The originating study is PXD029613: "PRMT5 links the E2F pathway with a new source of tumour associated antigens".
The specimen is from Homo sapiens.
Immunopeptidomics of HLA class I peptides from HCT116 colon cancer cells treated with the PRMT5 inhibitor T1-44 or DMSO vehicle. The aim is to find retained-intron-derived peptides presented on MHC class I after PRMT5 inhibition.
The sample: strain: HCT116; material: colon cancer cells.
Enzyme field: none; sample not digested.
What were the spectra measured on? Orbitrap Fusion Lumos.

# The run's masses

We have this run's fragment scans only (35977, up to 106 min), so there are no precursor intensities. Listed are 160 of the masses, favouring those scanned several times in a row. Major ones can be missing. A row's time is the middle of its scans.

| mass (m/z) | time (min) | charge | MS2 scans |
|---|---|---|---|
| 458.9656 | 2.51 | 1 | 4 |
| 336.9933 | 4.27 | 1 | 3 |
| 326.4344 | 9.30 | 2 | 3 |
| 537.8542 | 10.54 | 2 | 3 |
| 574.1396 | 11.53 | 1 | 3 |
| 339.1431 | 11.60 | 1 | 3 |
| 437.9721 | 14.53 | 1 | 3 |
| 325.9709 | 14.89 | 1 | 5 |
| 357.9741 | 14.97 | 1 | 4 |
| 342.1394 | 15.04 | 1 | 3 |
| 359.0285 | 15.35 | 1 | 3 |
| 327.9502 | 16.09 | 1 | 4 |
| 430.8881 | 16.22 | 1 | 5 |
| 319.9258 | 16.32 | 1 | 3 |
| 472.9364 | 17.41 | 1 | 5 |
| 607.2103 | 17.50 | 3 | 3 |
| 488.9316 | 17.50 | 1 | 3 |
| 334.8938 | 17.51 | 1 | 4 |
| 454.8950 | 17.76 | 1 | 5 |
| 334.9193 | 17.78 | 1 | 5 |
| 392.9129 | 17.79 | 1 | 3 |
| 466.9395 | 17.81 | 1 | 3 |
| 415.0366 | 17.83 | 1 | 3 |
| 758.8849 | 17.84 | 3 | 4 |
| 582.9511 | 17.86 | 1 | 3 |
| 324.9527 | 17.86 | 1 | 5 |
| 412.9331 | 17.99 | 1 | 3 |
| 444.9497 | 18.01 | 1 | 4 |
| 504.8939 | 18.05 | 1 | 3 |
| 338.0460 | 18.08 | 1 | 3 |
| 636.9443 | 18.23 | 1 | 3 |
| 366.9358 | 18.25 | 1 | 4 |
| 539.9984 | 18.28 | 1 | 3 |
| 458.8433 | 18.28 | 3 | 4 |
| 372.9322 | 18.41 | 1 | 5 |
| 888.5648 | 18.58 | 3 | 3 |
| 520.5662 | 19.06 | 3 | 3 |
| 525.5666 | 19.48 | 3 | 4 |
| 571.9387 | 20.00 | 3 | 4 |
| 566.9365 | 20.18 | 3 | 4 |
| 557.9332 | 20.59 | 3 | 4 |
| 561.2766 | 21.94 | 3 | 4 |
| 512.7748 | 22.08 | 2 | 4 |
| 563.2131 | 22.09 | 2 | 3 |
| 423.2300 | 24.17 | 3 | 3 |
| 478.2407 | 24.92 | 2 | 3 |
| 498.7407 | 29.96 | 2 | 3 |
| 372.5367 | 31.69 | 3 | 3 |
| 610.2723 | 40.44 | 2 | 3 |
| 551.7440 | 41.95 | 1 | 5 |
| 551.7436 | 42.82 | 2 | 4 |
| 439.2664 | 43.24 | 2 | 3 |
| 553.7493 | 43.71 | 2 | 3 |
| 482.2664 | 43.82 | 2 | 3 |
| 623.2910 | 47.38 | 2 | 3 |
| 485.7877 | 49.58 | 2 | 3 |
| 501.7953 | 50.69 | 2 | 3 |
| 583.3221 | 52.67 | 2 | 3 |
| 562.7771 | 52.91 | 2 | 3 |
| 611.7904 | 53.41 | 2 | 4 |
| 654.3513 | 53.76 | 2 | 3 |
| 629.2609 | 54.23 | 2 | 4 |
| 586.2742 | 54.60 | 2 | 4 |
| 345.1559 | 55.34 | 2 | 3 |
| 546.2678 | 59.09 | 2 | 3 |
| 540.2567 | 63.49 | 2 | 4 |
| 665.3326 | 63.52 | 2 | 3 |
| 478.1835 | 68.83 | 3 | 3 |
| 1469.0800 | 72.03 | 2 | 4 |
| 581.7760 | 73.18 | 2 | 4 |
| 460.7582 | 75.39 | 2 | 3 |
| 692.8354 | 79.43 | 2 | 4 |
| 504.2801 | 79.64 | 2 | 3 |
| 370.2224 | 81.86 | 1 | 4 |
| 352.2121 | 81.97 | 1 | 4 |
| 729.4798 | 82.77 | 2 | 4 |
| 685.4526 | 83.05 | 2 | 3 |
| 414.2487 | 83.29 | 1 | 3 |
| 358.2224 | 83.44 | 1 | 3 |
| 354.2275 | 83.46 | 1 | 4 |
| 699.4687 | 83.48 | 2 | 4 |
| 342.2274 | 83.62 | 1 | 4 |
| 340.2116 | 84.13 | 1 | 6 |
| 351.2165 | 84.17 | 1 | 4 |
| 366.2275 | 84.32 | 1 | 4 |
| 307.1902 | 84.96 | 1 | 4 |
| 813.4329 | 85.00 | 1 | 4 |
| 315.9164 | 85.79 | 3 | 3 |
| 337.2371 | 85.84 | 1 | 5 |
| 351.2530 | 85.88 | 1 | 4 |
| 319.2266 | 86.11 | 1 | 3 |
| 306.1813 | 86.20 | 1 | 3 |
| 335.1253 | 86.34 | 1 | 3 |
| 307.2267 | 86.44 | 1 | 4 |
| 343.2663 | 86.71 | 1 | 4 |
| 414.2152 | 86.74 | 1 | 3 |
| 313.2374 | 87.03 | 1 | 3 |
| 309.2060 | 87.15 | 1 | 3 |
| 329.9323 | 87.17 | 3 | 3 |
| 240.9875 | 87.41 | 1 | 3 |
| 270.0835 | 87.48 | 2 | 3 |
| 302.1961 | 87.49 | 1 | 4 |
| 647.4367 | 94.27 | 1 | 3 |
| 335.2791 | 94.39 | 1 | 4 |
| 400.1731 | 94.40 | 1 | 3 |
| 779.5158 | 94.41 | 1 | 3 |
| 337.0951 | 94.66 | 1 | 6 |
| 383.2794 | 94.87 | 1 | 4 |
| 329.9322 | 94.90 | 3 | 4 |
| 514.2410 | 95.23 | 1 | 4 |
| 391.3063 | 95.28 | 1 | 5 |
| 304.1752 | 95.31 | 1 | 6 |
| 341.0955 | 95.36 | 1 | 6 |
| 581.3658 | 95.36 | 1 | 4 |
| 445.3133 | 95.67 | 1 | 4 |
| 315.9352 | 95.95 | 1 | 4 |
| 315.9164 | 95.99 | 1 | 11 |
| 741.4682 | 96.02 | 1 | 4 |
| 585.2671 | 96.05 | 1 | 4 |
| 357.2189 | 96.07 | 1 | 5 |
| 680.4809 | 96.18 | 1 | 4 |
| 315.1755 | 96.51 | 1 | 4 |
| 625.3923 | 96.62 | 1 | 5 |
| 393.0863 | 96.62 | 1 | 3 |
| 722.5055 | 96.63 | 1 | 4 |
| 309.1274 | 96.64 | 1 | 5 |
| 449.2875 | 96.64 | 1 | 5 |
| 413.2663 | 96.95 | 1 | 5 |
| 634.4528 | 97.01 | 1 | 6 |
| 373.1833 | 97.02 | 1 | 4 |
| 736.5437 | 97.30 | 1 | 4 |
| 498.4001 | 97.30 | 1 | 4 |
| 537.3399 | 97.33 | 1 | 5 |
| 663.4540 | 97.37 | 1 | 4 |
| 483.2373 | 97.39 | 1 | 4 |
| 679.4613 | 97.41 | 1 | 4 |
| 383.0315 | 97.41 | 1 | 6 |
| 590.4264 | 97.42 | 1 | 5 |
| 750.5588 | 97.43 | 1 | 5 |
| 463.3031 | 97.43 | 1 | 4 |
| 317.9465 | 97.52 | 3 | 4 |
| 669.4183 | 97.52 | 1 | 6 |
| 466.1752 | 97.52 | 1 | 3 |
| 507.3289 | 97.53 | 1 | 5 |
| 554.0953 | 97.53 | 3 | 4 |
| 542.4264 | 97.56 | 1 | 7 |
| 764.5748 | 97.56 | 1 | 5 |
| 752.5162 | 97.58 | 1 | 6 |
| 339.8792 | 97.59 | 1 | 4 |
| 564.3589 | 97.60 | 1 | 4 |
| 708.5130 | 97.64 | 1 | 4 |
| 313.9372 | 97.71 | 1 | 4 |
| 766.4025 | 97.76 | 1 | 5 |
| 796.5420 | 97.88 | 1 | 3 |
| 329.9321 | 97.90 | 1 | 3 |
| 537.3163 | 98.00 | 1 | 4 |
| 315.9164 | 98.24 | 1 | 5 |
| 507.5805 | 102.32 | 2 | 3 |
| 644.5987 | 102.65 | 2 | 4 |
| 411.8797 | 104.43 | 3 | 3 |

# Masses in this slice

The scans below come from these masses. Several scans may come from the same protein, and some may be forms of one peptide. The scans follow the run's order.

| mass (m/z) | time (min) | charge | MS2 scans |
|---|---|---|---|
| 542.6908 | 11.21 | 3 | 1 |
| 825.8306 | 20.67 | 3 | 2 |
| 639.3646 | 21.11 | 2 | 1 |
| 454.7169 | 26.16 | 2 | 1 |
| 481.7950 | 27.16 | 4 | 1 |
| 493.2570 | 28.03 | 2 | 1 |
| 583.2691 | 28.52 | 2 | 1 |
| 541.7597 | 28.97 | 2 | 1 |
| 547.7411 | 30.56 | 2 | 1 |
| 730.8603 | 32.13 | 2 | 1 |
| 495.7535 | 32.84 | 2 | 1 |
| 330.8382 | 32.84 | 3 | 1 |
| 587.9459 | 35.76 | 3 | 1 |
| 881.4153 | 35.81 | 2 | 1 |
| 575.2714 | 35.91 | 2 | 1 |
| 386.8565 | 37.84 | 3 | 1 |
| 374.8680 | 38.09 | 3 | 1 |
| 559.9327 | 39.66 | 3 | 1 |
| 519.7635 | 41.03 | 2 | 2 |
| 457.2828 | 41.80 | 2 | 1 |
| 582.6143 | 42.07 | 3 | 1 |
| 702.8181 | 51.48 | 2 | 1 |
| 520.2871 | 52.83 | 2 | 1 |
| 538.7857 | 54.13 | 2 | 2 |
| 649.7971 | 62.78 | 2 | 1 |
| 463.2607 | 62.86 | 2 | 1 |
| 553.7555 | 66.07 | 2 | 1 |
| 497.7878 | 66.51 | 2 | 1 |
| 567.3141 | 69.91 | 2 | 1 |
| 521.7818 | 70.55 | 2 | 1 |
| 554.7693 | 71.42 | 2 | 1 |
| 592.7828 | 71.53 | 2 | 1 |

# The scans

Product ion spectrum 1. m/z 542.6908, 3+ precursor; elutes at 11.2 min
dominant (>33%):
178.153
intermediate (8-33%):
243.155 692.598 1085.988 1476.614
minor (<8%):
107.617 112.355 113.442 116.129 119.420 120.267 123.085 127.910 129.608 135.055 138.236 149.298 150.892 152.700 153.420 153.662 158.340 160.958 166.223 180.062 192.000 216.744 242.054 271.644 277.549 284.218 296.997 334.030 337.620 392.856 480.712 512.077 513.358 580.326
Ions assigned: nothing assigned
Best match: no reliable match

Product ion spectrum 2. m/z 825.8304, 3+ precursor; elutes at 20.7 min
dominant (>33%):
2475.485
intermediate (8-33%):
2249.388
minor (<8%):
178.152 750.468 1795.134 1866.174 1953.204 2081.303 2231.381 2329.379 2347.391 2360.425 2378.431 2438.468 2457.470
Ions assigned: 1795.134 = y17 | 1866.174 = y18 | 1953.204 = y19 | 2081.303 = y20 | 2249.388 = y22 | 750.468 = y22^3 | 2378.431 = y23 | 2329.379 = b23 | 2231.381 = y22-H2O | 2360.425 = y23-H2O | 2475.485 = precursor
Best match: PEPAKSAPAPKKGSKKAVTKAQKK
Posterior probability: 0.90

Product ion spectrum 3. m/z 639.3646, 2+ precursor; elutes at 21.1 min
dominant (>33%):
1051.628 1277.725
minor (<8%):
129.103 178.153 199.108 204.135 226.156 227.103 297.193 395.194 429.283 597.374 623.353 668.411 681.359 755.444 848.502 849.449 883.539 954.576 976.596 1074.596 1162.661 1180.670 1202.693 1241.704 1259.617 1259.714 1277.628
Relative to scan 2, the neutral mass is about 1197.75 Da lighter. Shifted by that mass: scan 2's y17 to 597.374 (y6 here), y18 to 668.411 (y7 here), y19 to 755.444 (y8 here), y20 to 883.539 (y9 here), y22 to 1051.628 (y11 here).
Ions assigned: 204.135 = y2 | 429.283 = y4 | 597.374 = y6 | 668.411 = y7 | 755.444 = y8 | 883.539 = y9 | 954.576 = y10 | 1051.628 = y11 | 1180.670 = y12 | 227.103 = b2 | 395.194 = b4 | 681.359 = b7 | 849.449 = b9 | 1074.596 = b11 | 1202.693 = b12 | 1162.661 = y12-H2O | 199.108 = a2 | 1277.725 = precursor | 226.156 = int(PK) | 297.193 = int(PAK)
Best match: PEPAKSAPAPKKG
Posterior probability: 0.99

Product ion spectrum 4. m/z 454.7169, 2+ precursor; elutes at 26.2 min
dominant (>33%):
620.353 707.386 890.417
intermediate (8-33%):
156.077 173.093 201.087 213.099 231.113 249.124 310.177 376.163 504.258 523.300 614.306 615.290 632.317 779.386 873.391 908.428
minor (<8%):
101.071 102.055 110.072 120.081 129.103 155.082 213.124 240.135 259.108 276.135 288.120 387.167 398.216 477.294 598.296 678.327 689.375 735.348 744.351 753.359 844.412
Ions assigned: 156.077 = y1 | 213.099 = y2 | 376.163 = y3 | 504.258 = y4 | 632.317 = y5 | 779.386 = y6 | 753.359 = b6 | 615.290 = y5-NH3 | 259.108 = b2-H2O | 387.167 = b3-H2O | 678.327 = b5-H2O | 735.348 = b6-H2O | 102.055 = a1 | 249.124 = a2 | 908.428 = precursor | 101.071 = imm. Q | 110.072 = imm. H | 120.081 = imm. F
Best match: EFQKYGH
Posterior probability: 0.90
Probable co-eluting peptide: AESPGRPPP (2+, m/z 454.24): 201.087 = b2 | 213.124 = y2 | 288.120 = b3 | 310.177 = y3 | 523.300 = y5 | 598.296 = b6 | 620.353 = y6 | 707.386 = y7

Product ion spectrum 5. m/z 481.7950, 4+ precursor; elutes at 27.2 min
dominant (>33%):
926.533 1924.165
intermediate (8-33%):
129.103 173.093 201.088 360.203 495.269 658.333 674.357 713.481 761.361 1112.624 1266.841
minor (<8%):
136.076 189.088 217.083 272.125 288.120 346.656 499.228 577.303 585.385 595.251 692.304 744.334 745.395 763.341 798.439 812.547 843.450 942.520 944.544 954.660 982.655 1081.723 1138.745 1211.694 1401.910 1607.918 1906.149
Ions assigned: 495.269 = y4 | 658.333 = y5 | 843.450 = y7 | 942.520 = y8 | 1112.624 = y10 | 1211.694 = y11 | 585.385 = b5 | 713.481 = b6 | 812.547 = b7 | 982.655 = b9 | 1081.723 = b10 | 1138.745 = b11 | 1266.841 = b12 | 954.660 = a9 | 1924.165 = precursor | 136.076 = imm. Y
Best match: AKRTKKVGIVGKYGTRY-(amid)
Posterior probability: 0.99

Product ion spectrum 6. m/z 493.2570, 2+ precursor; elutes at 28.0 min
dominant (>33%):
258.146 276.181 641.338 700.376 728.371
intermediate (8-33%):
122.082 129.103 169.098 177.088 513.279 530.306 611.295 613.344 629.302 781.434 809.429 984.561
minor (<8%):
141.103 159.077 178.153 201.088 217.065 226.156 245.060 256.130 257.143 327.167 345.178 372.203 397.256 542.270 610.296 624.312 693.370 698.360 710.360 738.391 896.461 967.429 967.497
Ions assigned: 177.088 = y2 | 345.178 = y4 | 513.279 = b4 | 257.143 = b4^2 | 641.338 = b5 | 738.391 = b6 | 809.429 = b7 | 896.461 = b8 | 159.077 = y2-H2O | 327.167 = y4-H2O | 624.312 = b5-NH3 | 613.344 = a5 | 781.434 = a7 | 256.130 = int(PAS)
Best match: RELNQPASA
Posterior probability: 0.99

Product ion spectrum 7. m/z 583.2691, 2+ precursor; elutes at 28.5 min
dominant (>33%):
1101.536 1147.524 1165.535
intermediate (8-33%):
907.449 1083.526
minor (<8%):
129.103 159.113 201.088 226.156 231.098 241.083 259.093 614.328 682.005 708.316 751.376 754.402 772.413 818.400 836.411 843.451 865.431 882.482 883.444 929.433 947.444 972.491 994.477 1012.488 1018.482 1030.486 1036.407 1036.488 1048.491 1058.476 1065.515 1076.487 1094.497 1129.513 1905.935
Ions assigned: 708.316 = y5 | 836.411 = y6 | 907.449 = y7 | 1036.488 = y8 | 259.093 = b2 | 614.328 = b5 | 947.444 = b7 | 1076.487 = b8 | 201.088 = y2-H2O | 772.413 = y6-CH4SO | 818.400 = y6-H2O | 843.451 = y7-CH4SO | 972.491 = y8-CH4SO | 1018.482 = y8-H2O | 241.083 = b2-H2O | 883.444 = b7-CH4SO | 929.433 = b7-H2O | 1012.488 = b8-CH4SO | 1058.476 = b8-H2O | 231.098 = a2 | 1048.491 = a8 | 1165.535 = precursor
Best match: EEAKRWM(ox)EA
Posterior probability: 0.98

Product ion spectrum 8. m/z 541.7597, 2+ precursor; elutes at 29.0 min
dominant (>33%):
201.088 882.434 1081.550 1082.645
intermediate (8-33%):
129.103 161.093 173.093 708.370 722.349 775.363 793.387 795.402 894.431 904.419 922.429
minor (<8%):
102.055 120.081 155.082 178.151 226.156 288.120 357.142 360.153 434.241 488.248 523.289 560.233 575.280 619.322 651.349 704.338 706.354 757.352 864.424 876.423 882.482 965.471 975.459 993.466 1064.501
Ions assigned: 161.093 = y2 | 523.289 = y5 | 651.349 = y6 | 708.370 = y7 | 795.402 = y8 | 882.434 = y9 | 201.088 = b2 | 288.120 = b3 | 560.233 = b6 | 775.363 = b8 | 922.429 = b9 | 993.466 = b10 | 864.424 = y9-H2O | 357.142 = b4-H2O | 757.352 = b8-H2O | 904.419 = b9-H2O | 975.459 = b10-H2O | 173.093 = a2 | 894.431 = a9 | 965.471 = a10 | 360.153 = int(SSGQ) | 434.241 = int(KSFA) | 102.055 = imm. E | 120.081 = imm. F
Best match: AESSGQKSFAA
Posterior probability: 0.99

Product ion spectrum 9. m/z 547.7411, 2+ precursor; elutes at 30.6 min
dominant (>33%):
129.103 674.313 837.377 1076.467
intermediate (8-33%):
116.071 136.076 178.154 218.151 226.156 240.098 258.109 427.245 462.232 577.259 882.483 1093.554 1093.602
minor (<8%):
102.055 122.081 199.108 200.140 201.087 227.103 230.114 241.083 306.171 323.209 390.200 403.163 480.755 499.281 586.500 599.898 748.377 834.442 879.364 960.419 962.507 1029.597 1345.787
Ions assigned: 462.232 = y4 | 577.259 = y5 | 674.313 = y6 | 837.377 = y7 | 258.109 = b2 | 240.098 = b2-H2O | 241.083 = b2-NH3 | 403.163 = b3-H2O | 230.114 = a2 | 102.055 = imm. E | 136.076 = imm. Y
Best match: QEYPDDRTA
Posterior probability: 0.99

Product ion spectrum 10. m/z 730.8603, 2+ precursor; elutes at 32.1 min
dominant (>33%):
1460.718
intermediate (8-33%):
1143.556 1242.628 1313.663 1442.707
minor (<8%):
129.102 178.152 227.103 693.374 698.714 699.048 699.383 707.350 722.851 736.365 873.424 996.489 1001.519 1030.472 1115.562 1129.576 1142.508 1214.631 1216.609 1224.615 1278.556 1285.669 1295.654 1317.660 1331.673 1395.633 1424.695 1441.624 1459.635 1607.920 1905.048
Ions assigned: 736.365 = y6 | 873.424 = y7 | 1001.519 = y8 | 1129.576 = y9 | 1216.609 = y10 | 1317.660 = y11 | 996.489 = b8 | 1143.556 = b9 | 1242.628 = b10 | 1313.663 = b11 | 227.103 = b2-H2O | 707.350 = b6-H2O | 1224.615 = b10-H2O | 1295.654 = b11-H2O | 1115.562 = a9 | 1214.631 = a10 | 1285.669 = a11 | 1460.718 = precursor
Best match: (ac)-TTSQKHRDFVAE
Posterior probability: 0.99

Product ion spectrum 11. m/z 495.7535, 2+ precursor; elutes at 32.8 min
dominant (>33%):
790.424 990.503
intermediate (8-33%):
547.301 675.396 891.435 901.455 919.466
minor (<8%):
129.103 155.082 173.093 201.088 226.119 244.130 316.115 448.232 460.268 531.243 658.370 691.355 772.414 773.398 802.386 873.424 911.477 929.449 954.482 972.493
Ions assigned: 460.268 = y3 | 547.301 = y4 | 675.396 = y5 | 790.424 = y6 | 919.466 = y7 | 201.088 = b2 | 316.115 = b3 | 531.243 = b5 | 873.424 = b7 | 658.370 = y5-NH3 | 772.414 = y6-H2O | 773.398 = y6-NH3 | 901.455 = y7-H2O | 173.093 = a2 | 990.503 = precursor | 244.130 = int(DK)
Best match: AEDKSWRV
Posterior probability: 0.99

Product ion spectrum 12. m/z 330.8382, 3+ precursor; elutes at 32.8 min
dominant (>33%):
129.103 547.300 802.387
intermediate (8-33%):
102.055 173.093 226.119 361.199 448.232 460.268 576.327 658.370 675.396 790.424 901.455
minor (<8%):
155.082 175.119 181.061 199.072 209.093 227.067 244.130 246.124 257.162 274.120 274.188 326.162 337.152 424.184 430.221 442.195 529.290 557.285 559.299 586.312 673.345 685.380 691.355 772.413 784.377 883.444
The same neutral mass as scan 11, at another charge and at about the same time. The peaks in common include scan 11's y3, y4, y5 and y6.
Ions assigned: 274.188 = y2 | 460.268 = y3 | 547.300 = y4 | 675.396 = y5 | 790.424 = y6 | 257.162 = y2-NH3 | 529.290 = y4-H2O | 658.370 = y5-NH3 | 772.413 = y6-H2O | 901.455 = y7-H2O | 173.093 = a2 | 244.130 = int(DK) | 246.124 = int(SW-CO) | 274.120 = int(SW) | 430.221 = int(SWR) | 102.055 = imm. E
Best match: AEDKSWRV
Posterior probability: 0.99

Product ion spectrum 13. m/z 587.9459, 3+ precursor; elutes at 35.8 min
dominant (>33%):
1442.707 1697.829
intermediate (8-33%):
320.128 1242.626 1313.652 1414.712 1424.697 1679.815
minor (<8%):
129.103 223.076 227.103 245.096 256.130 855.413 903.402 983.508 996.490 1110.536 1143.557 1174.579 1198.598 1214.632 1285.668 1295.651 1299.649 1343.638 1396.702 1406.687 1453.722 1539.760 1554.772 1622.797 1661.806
Compared with scan 10, the neutral mass is about 301.11 Da heavier. Shared peaks include that scan's b8, b9, b10 and b11.
Ions assigned: 223.076 = y2 | 320.128 = y3 | 996.490 = b8 | 1143.557 = b9 | 1242.626 = b10 | 1313.652 = b11 | 1442.707 = b12 | 1539.760 = b13 | 256.130 = y3-CH4SO | 1110.536 = y10-CH4SO | 1453.722 = y13-CH4SO | 1554.772 = y14-CH4SO | 227.103 = b2-H2O | 1295.651 = b11-H2O | 1424.697 = b12-H2O | 1622.797 = b14-CH4SO | 1214.632 = a10 | 1285.668 = a11 | 1414.712 = a12 | 245.096 = int(PM(ox))
Best match: (ac)-TTSQKHRDFVAEPM(ox)G
Posterior probability: 0.90

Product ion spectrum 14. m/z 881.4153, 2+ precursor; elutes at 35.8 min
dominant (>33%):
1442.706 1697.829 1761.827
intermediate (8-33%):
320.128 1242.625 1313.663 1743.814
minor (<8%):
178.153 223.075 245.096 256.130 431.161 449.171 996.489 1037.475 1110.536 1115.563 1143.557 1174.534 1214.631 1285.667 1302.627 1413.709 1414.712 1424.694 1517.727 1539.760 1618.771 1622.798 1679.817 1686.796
The same neutral mass as scan 13, at another charge and at about the same time. Recurring here: scan 13's b8, b9, b10, b11, b12, b13, y2 and y3.
Ions assigned: 223.075 = y2 | 320.128 = y3 | 449.171 = y4 | 1037.475 = y9 | 1174.534 = y10 | 1302.627 = y11 | 1517.727 = y13 | 1618.771 = y14 | 996.489 = b8 | 1143.557 = b9 | 1242.625 = b10 | 1313.663 = b11 | 1442.706 = b12 | 1539.760 = b13 | 1686.796 = b14 | 256.130 = y3-CH4SO | 431.161 = y4-H2O | 1110.536 = y10-CH4SO | 1424.694 = b12-H2O | 1622.798 = b14-CH4SO | 1115.563 = a9 | 1214.631 = a10 | 1285.667 = a11 | 1414.712 = a12 | 1761.827 = precursor | 245.096 = int(PM(ox))
Best match: (ac)-TTSQKHRDFVAEPM(ox)G
Posterior probability: 0.99

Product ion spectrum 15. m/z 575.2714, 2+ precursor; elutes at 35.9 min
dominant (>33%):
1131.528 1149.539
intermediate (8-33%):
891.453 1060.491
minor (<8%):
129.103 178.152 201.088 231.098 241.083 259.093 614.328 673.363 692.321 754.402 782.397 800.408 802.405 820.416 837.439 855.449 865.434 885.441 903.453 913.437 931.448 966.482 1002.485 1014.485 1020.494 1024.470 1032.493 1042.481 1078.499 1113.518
Compared with scan 7, this peptide measures about 16.00 Da lighter. Shared peaks include scan 7's b2 and b5. Shifted by that mass: scan 7's b7 to 931.448, b8 to 1060.491, y5 to 692.321, y6 to 820.416, y7 to 891.453.
Ions assigned: 692.321 = y5 | 820.416 = y6 | 891.453 = y7 | 1020.494 = y8 | 259.093 = b2 | 614.328 = b5 | 800.408 = b6 | 931.448 = b7 | 1060.491 = b8 | 201.088 = y2-H2O | 802.405 = y6-H2O | 1002.485 = y8-H2O | 241.083 = b2-H2O | 782.397 = b6-H2O | 913.437 = b7-H2O | 1042.481 = b8-H2O | 231.098 = a2 | 903.453 = a7 | 1032.493 = a8 | 1149.539 = precursor
Best match: EEAKRWMEA
Posterior probability: 0.99

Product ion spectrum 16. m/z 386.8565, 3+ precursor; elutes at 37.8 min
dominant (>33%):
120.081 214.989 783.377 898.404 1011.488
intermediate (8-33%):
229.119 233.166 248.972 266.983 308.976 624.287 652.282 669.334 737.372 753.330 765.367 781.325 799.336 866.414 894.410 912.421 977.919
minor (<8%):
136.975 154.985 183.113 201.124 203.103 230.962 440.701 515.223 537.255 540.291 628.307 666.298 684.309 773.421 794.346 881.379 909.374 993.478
Ions assigned: 540.291 = y4 | 669.334 = y5 | 783.377 = y6 | 898.404 = y7 | 1011.488 = y8 | 229.119 = y2-H2O | 765.367 = y6-H2O | 881.379 = y7-NH3 | 440.701 = y7-H2O^2 | 993.478 = y8-H2O | 233.166 = a2 | 515.223 = int(DNER) | 537.255 = int(NERH) | 120.081 = imm. F
Best match: FLDNERHEV
Posterior probability: 0.99

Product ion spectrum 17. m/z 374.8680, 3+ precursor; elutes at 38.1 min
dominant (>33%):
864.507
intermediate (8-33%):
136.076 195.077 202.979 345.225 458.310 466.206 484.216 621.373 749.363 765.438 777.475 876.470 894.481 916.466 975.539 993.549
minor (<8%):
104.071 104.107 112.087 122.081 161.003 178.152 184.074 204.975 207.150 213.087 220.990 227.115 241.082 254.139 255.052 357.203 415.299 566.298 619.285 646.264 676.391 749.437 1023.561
Ions assigned: 345.225 = y3 | 458.310 = y4 | 621.373 = y5 | 777.475 = y6 | 864.507 = y7 | 993.549 = y8 | 975.539 = y8-H2O | 241.082 = b2-H2O | 484.216 = b4-H2O | 916.466 = b7-H2O | 112.087 = imm. R-NH3 | 136.076 = imm. Y
Best match: EESRYLRAV
Posterior probability: 0.99

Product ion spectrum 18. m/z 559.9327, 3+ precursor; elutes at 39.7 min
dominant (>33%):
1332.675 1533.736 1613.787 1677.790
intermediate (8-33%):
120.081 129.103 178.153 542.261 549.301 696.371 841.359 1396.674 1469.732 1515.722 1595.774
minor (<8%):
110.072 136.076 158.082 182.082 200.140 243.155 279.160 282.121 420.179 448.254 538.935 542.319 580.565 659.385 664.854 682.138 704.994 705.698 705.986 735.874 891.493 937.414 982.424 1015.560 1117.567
Ions assigned: 448.254 = y4 | 549.301 = y5 | 696.371 = y6 | 1396.674 = y11 | 1533.736 = y12 | 282.121 = b3 | 982.424 = b8 | 1332.675 = y11-CH4SO | 1469.732 = y12-CH4SO | 1515.722 = y12-H2O | 1677.790 = precursor | 110.072 = imm. H | 120.081 = imm. F | 136.076 = imm. Y
Best match: GSHSM(ox)RYFFTSVSR
Posterior probability: 0.90

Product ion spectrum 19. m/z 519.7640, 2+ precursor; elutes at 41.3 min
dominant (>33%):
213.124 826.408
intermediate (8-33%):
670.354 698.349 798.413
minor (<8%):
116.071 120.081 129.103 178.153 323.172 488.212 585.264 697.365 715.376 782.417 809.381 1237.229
Ions assigned: 116.071 = y1 | 213.124 = y2 | 488.212 = b4 | 585.264 = b5 | 698.349 = b6 | 826.408 = b7 | 323.172 = y3-H2O | 809.381 = b7-NH3 | 670.354 = a6 | 798.413 = a7
Best match: SERDPIQPP
Posterior probability: 0.99

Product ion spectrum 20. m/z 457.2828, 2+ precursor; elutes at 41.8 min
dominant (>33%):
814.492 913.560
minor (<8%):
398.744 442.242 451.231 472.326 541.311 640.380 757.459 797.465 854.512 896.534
Ions assigned: 472.326 = y4 | 757.459 = y7 | 442.242 = b4 | 541.311 = b5 | 640.380 = b6 | 398.744 = b7^2 | 913.560 = precursor
Best match: RLGDVVRV
Posterior probability: 0.90

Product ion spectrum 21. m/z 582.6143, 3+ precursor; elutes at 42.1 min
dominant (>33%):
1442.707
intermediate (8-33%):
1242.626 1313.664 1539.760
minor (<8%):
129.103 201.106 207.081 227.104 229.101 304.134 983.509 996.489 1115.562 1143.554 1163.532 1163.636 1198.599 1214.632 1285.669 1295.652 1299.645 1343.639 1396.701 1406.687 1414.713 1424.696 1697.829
Against scan 13, this peptide measures about 15.99 Da lighter. The peaks in common include scan 13's b8, b9, b10, b11, b12 and b13. Shifted by that mass: that scan's y2 to 207.081, y3 to 304.134.
Ions assigned: 207.081 = y2 | 304.134 = y3 | 996.489 = b8 | 1143.554 = b9 | 1242.626 = b10 | 1313.664 = b11 | 1442.707 = b12 | 1539.760 = b13 | 227.104 = b2-H2O | 1295.652 = b11-H2O | 1424.696 = b12-H2O | 1115.562 = a9 | 1214.632 = a10 | 1285.669 = a11 | 1414.713 = a12 | 201.106 = int(PM-CO) | 229.101 = int(PM)
Best match: (ac)-TTSQKHRDFVAEPMG
Posterior probability: 0.99

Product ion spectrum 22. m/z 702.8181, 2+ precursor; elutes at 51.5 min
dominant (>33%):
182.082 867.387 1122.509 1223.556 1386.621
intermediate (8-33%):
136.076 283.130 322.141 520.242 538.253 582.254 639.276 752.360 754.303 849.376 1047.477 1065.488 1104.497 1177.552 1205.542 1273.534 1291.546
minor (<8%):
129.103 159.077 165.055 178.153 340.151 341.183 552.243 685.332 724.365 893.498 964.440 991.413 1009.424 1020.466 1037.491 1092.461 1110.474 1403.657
Ions assigned: 182.082 = y1 | 283.130 = y2 | 340.151 = y3 | 538.253 = y5 | 1291.546 = y12 | 582.254 = b5 | 639.276 = b6 | 752.360 = b7 | 867.387 = b8 | 964.440 = b9 | 1065.488 = b10 | 1122.509 = b11 | 1223.556 = b12 | 322.141 = y3-H2O | 520.242 = y5-H2O | 1273.534 = y12-H2O | 849.376 = b8-H2O | 1047.477 = b10-H2O | 1104.497 = b11-H2O | 1205.542 = b12-H2O | 724.365 = a7 | 1037.491 = a10 | 159.077 = int(TG) | 136.076 = imm. Y
Best match: ISDEHGIDPTGTY
Posterior probability: 0.99

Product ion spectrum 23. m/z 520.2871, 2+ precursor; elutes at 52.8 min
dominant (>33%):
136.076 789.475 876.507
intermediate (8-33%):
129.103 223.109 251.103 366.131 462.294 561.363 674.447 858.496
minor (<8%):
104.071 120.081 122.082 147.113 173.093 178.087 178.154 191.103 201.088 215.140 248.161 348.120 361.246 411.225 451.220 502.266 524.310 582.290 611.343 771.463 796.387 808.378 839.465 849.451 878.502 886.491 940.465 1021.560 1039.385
Ions assigned: 147.113 = y1 | 248.161 = y2 | 361.246 = y3 | 462.294 = y4 | 561.363 = y5 | 674.447 = y6 | 789.475 = y7 | 876.507 = y8 | 251.103 = b2 | 366.131 = b3 | 129.103 = y1-H2O | 771.463 = y7-H2O | 858.496 = y8-H2O | 348.120 = b3-H2O | 223.109 = a2 | 215.140 = int(TL) | 136.076 = imm. Y
Best match: YSDLVTLTK
Posterior probability: 0.99

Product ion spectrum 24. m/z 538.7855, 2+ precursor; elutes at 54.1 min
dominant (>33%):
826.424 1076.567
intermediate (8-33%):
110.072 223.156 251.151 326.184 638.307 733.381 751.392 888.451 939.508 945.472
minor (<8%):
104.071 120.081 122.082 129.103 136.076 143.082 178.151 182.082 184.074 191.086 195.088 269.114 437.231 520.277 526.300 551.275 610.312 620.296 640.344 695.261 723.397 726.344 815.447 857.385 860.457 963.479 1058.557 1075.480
Ions assigned: 326.184 = y3 | 526.300 = y5 | 640.344 = y6 | 826.424 = y7 | 939.508 = y8 | 251.151 = b2 | 437.231 = b3 | 551.275 = b4 | 638.307 = b5 | 751.392 = b6 | 888.451 = b7 | 945.472 = b8 | 620.296 = b5-H2O | 733.381 = b6-H2O | 223.156 = a2 | 610.312 = a5 | 723.397 = a6 | 860.457 = a7 | 1076.567 = precursor | 195.088 = int(HG) | 110.072 = imm. H
Best match: HLWNSIHGL
Posterior probability: 0.99

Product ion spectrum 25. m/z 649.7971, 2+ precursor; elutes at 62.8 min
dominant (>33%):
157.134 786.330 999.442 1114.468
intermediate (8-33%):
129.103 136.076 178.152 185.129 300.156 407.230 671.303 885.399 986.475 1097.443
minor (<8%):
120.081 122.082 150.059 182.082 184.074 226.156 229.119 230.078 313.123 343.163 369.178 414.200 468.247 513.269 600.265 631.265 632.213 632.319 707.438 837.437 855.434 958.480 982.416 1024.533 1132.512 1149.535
Ions assigned: 150.059 = y1 | 313.123 = y2 | 600.265 = y4 | 671.303 = y5 | 786.330 = y6 | 885.399 = y7 | 999.442 = y8 | 1114.468 = y9 | 185.129 = b2 | 300.156 = b3 | 414.200 = b4 | 513.269 = b5 | 855.434 = b8 | 986.475 = b9 | 1149.535 = b10 | 982.416 = y8-NH3 | 1097.443 = y9-NH3 | 1132.512 = b10-NH3 | 157.134 = a2 | 958.480 = a9 | 229.119 = int(LD) | 230.078 = int(DN) | 343.163 = int(LDN) | 136.076 = imm. Y
Best match: ALDNVDARMYM
Posterior probability: 0.99

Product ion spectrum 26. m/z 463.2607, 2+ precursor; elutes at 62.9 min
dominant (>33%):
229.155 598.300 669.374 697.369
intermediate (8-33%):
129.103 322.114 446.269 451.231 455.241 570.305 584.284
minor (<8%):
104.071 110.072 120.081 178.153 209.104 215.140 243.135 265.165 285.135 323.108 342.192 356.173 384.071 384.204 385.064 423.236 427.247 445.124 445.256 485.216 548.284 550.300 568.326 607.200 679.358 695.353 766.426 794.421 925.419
Ions assigned: 229.155 = y2 | 243.135 = b2 | 451.231 = b4 | 598.300 = b5 | 697.369 = b6 | 794.421 = b7 | 679.358 = b6-H2O | 215.140 = a2 | 423.236 = a4 | 570.305 = a5 | 669.374 = a6 | 766.426 = a7 | 209.104 = int(AH) | 285.135 = int(HF) | 356.173 = int(AHF) | 384.204 = int(HFV) | 455.241 = int(AHFV) | 485.216 = int(EAHF) | 110.072 = imm. H | 120.081 = imm. F
Best match: LEAHFVPL
Posterior probability: 0.99

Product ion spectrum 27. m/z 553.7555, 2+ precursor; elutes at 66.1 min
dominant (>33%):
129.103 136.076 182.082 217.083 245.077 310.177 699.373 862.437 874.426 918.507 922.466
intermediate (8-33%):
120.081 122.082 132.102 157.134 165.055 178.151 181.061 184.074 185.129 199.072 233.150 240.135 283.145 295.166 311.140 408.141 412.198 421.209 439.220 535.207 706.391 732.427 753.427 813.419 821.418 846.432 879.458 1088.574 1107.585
Ions assigned: 182.082 = y1 | 310.177 = y2 | 439.220 = y3 | 699.373 = y5 | 862.437 = y6 | 245.077 = b2 | 408.141 = b3 | 421.209 = y3-H2O | 217.083 = a2 | 283.145 = int(YF-CO) | 311.140 = int(YF) | 120.081 = imm. F | 136.076 = imm. Y
Best match: DEYFLEKY
Posterior probability: 0.99

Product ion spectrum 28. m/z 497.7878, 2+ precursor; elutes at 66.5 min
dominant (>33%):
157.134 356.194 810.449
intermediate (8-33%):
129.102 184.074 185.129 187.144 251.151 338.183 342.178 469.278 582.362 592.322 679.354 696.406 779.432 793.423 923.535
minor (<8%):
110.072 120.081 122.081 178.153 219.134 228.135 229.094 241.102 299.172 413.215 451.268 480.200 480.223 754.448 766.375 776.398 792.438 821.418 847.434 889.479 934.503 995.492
Ions assigned: 219.134 = y2 | 356.194 = y3 | 469.278 = y4 | 582.362 = y5 | 696.406 = y6 | 810.449 = y7 | 923.535 = y8 | 185.129 = b2 | 299.172 = b3 | 413.215 = b4 | 338.183 = y3-H2O | 451.268 = y4-H2O | 792.438 = y7-H2O | 793.423 = y7-NH3 | 157.134 = a2 | 228.135 = int(LN) | 229.094 = int(NN) | 251.151 = int(LH) | 342.178 = int(LNN) | 110.072 = imm. H
Best match: ALNNLLHSL
Posterior probability: 0.99

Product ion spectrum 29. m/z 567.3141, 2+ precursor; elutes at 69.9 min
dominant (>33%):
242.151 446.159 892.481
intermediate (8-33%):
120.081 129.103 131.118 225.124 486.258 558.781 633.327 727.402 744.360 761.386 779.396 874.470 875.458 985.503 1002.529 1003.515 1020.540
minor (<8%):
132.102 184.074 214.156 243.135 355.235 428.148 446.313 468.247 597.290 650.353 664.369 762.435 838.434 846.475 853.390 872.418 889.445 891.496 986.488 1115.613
Ions assigned: 132.102 = y1 | 664.369 = y5 | 779.396 = y6 | 892.481 = y7 | 1020.540 = y8 | 242.151 = b2 | 355.235 = b3 | 727.402 = b6 | 874.470 = b7 | 1002.529 = b8 | 243.135 = y2-NH3 | 761.386 = y6-H2O | 875.458 = y7-NH3 | 1003.515 = y8-NH3 | 225.124 = b2-NH3 | 985.503 = b8-NH3 | 214.156 = a2 | 846.475 = a7 | 486.258 = int(LDKE) | 120.081 = imm. F
Best match: LQLDKEFQL
Posterior probability: 0.99

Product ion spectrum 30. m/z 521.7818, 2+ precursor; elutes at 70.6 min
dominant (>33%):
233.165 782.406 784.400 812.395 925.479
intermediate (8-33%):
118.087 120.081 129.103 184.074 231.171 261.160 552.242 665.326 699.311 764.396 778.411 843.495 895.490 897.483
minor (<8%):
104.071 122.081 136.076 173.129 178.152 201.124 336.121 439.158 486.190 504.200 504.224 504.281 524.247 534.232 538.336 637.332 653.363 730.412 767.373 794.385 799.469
Ions assigned: 118.087 = y1 | 231.171 = y2 | 538.336 = y5 | 653.363 = y6 | 782.406 = y7 | 895.490 = y8 | 261.160 = b2 | 699.311 = b6 | 812.395 = b7 | 925.479 = b8 | 764.396 = y7-H2O | 794.385 = b7-H2O | 233.165 = a2 | 784.400 = a7 | 897.483 = a8 | 439.158 = int(EDHG) | 120.081 = imm. F
Best match: FLEDHGLLV
Posterior probability: 0.99

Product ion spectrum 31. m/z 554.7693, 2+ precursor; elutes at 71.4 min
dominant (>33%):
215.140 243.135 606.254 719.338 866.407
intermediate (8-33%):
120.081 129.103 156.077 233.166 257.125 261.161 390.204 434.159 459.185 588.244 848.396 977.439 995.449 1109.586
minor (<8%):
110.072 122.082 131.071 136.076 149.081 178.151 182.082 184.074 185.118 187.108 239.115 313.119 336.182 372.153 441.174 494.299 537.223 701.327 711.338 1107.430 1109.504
Ions assigned: 156.077 = y1 | 257.125 = y2 | 372.153 = y3 | 459.185 = y4 | 606.254 = y5 | 719.338 = y6 | 866.407 = y7 | 995.449 = y8 | 243.135 = b2 | 390.204 = b3 | 239.115 = y2-H2O | 441.174 = y4-H2O | 588.244 = y5-H2O | 701.327 = y6-H2O | 848.396 = y7-H2O | 977.439 = y8-H2O | 215.140 = a2 | 233.166 = int(FI-CO) | 261.161 = int(FI) | 110.072 = imm. H | 120.081 = imm. F
Best match: IEFIFSDTH
Posterior probability: 0.99

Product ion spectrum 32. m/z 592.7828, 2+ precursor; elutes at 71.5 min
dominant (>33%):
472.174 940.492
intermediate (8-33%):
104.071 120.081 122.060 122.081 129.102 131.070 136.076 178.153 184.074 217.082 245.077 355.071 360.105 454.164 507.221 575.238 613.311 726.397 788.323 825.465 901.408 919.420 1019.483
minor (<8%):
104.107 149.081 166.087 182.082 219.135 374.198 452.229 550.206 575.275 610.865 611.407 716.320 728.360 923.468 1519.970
Ions assigned: 166.087 = y1 | 613.311 = y4 | 726.397 = y5 | 825.465 = y6 | 940.492 = y7 | 245.077 = b2 | 360.105 = b3 | 728.360 = b6 | 1019.483 = b8 | 923.468 = y7-NH3 | 217.082 = a2 | 120.081 = imm. F | 136.076 = imm. Y
Best match: DEDVLRYQF
Posterior probability: 0.99

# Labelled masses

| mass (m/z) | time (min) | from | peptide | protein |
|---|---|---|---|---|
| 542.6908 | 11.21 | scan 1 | unknown | - |
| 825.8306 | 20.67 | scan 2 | PEPAKSAPAPKKGSKKAVTKAQKK | H2BC4 (or a close relative) |
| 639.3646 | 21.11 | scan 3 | PEPAKSAPAPKKG | H2BC4 (or a close relative) |
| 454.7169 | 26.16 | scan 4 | EFQKYGH | - |
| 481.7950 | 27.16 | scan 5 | AKRTKKVGIVGKYGTRY-(amid) | RPL37A |
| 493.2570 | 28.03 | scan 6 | RELNQPASA | TASOR2 |
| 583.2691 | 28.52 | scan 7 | EEAKRWM(ox)EA | IQGAP1 (or a close relative) |
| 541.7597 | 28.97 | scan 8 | AESSGQKSFAA | DNTTIP2 |
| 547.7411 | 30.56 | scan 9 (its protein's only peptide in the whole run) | QEYPDDRTA | DAB2IP (rests on one peptide) |
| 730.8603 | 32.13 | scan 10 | (ac)-TTSQKHRDFVAE | BANF1 |
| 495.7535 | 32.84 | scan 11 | AEDKSWRV | PPP2R1A (or a close relative) |
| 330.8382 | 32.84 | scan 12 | AEDKSWRV | PPP2R1A (or a close relative) |
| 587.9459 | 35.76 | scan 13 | (ac)-TTSQKHRDFVAEPM(ox)G | BANF1 |
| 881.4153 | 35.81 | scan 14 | (ac)-TTSQKHRDFVAEPM(ox)G | BANF1 |
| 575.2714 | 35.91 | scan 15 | EEAKRWMEA | IQGAP1 (or a close relative) |
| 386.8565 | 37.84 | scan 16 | FLDNERHEV | PKN1 |
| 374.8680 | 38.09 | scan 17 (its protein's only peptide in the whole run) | EESRYLRAV | CREBZF (rests on one peptide) |
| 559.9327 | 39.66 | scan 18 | GSHSM(ox)RYFFTSVSR | HLA-A |
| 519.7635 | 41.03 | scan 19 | SERDPIQPP | USP19 |
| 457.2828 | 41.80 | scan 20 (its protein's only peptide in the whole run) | RLGDVVRV | GHDC (rests on one peptide) |
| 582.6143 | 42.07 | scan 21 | (ac)-TTSQKHRDFVAEPMG | BANF1 |
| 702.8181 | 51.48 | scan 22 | ISDEHGIDPTGTY | TUBB (or a close relative) |
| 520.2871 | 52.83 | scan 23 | YSDLVTLTK | IQGAP1 |
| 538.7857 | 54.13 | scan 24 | HLWNSIHGL | NBR1 |
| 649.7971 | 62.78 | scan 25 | ALDNVDARMYM | UBA1 |
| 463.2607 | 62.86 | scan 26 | LEAHFVPL | PPP2R1A |
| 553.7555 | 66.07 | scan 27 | DEYFLEKY | PIK3CA |
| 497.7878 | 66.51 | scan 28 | ALNNLLHSL | SMG1 |
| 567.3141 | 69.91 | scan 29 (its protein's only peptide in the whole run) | LQLDKEFQL | FTSJ1 (rests on one peptide) |
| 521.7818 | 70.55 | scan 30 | FLEDHGLLV | UBR3 |
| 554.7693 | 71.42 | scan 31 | IEFIFSDTH | PARP4 |
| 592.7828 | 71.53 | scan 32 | DEDVLRYQF | PPIL2 |

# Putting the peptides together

- Scans 2 and 3: 2 peptides of Histone H2B type 1-C/E/F/G/I (H2BC4, P62807). These scans cover residues 2-25 of its 126 residues. Each could also come from a close relative.
- Scans 7, 15 and 23: 2 peptides of Ras GTPase-activating-like protein IQGAP1 (IQGAP1, P46940). These scans cover residues 48-56 and 1284-1292 of its 1657 residues. 1 of the peptides could also come from a close relative.
- Scans 10, 13, 14 and 21: 2 peptides of Barrier-to-autointegration factor (BANF1, O75531). These scans cover residues 2-16 of its 89 residues.
- Scans 11, 12 and 26: 2 peptides of Serine/threonine-protein phosphatase 2A 65 kDa regulatory subunit A alpha isoform (PPP2R1A, P30153). These scans cover residues 124-131 and 252-259 of its 589 residues. 1 of the peptides could also come from a close relative.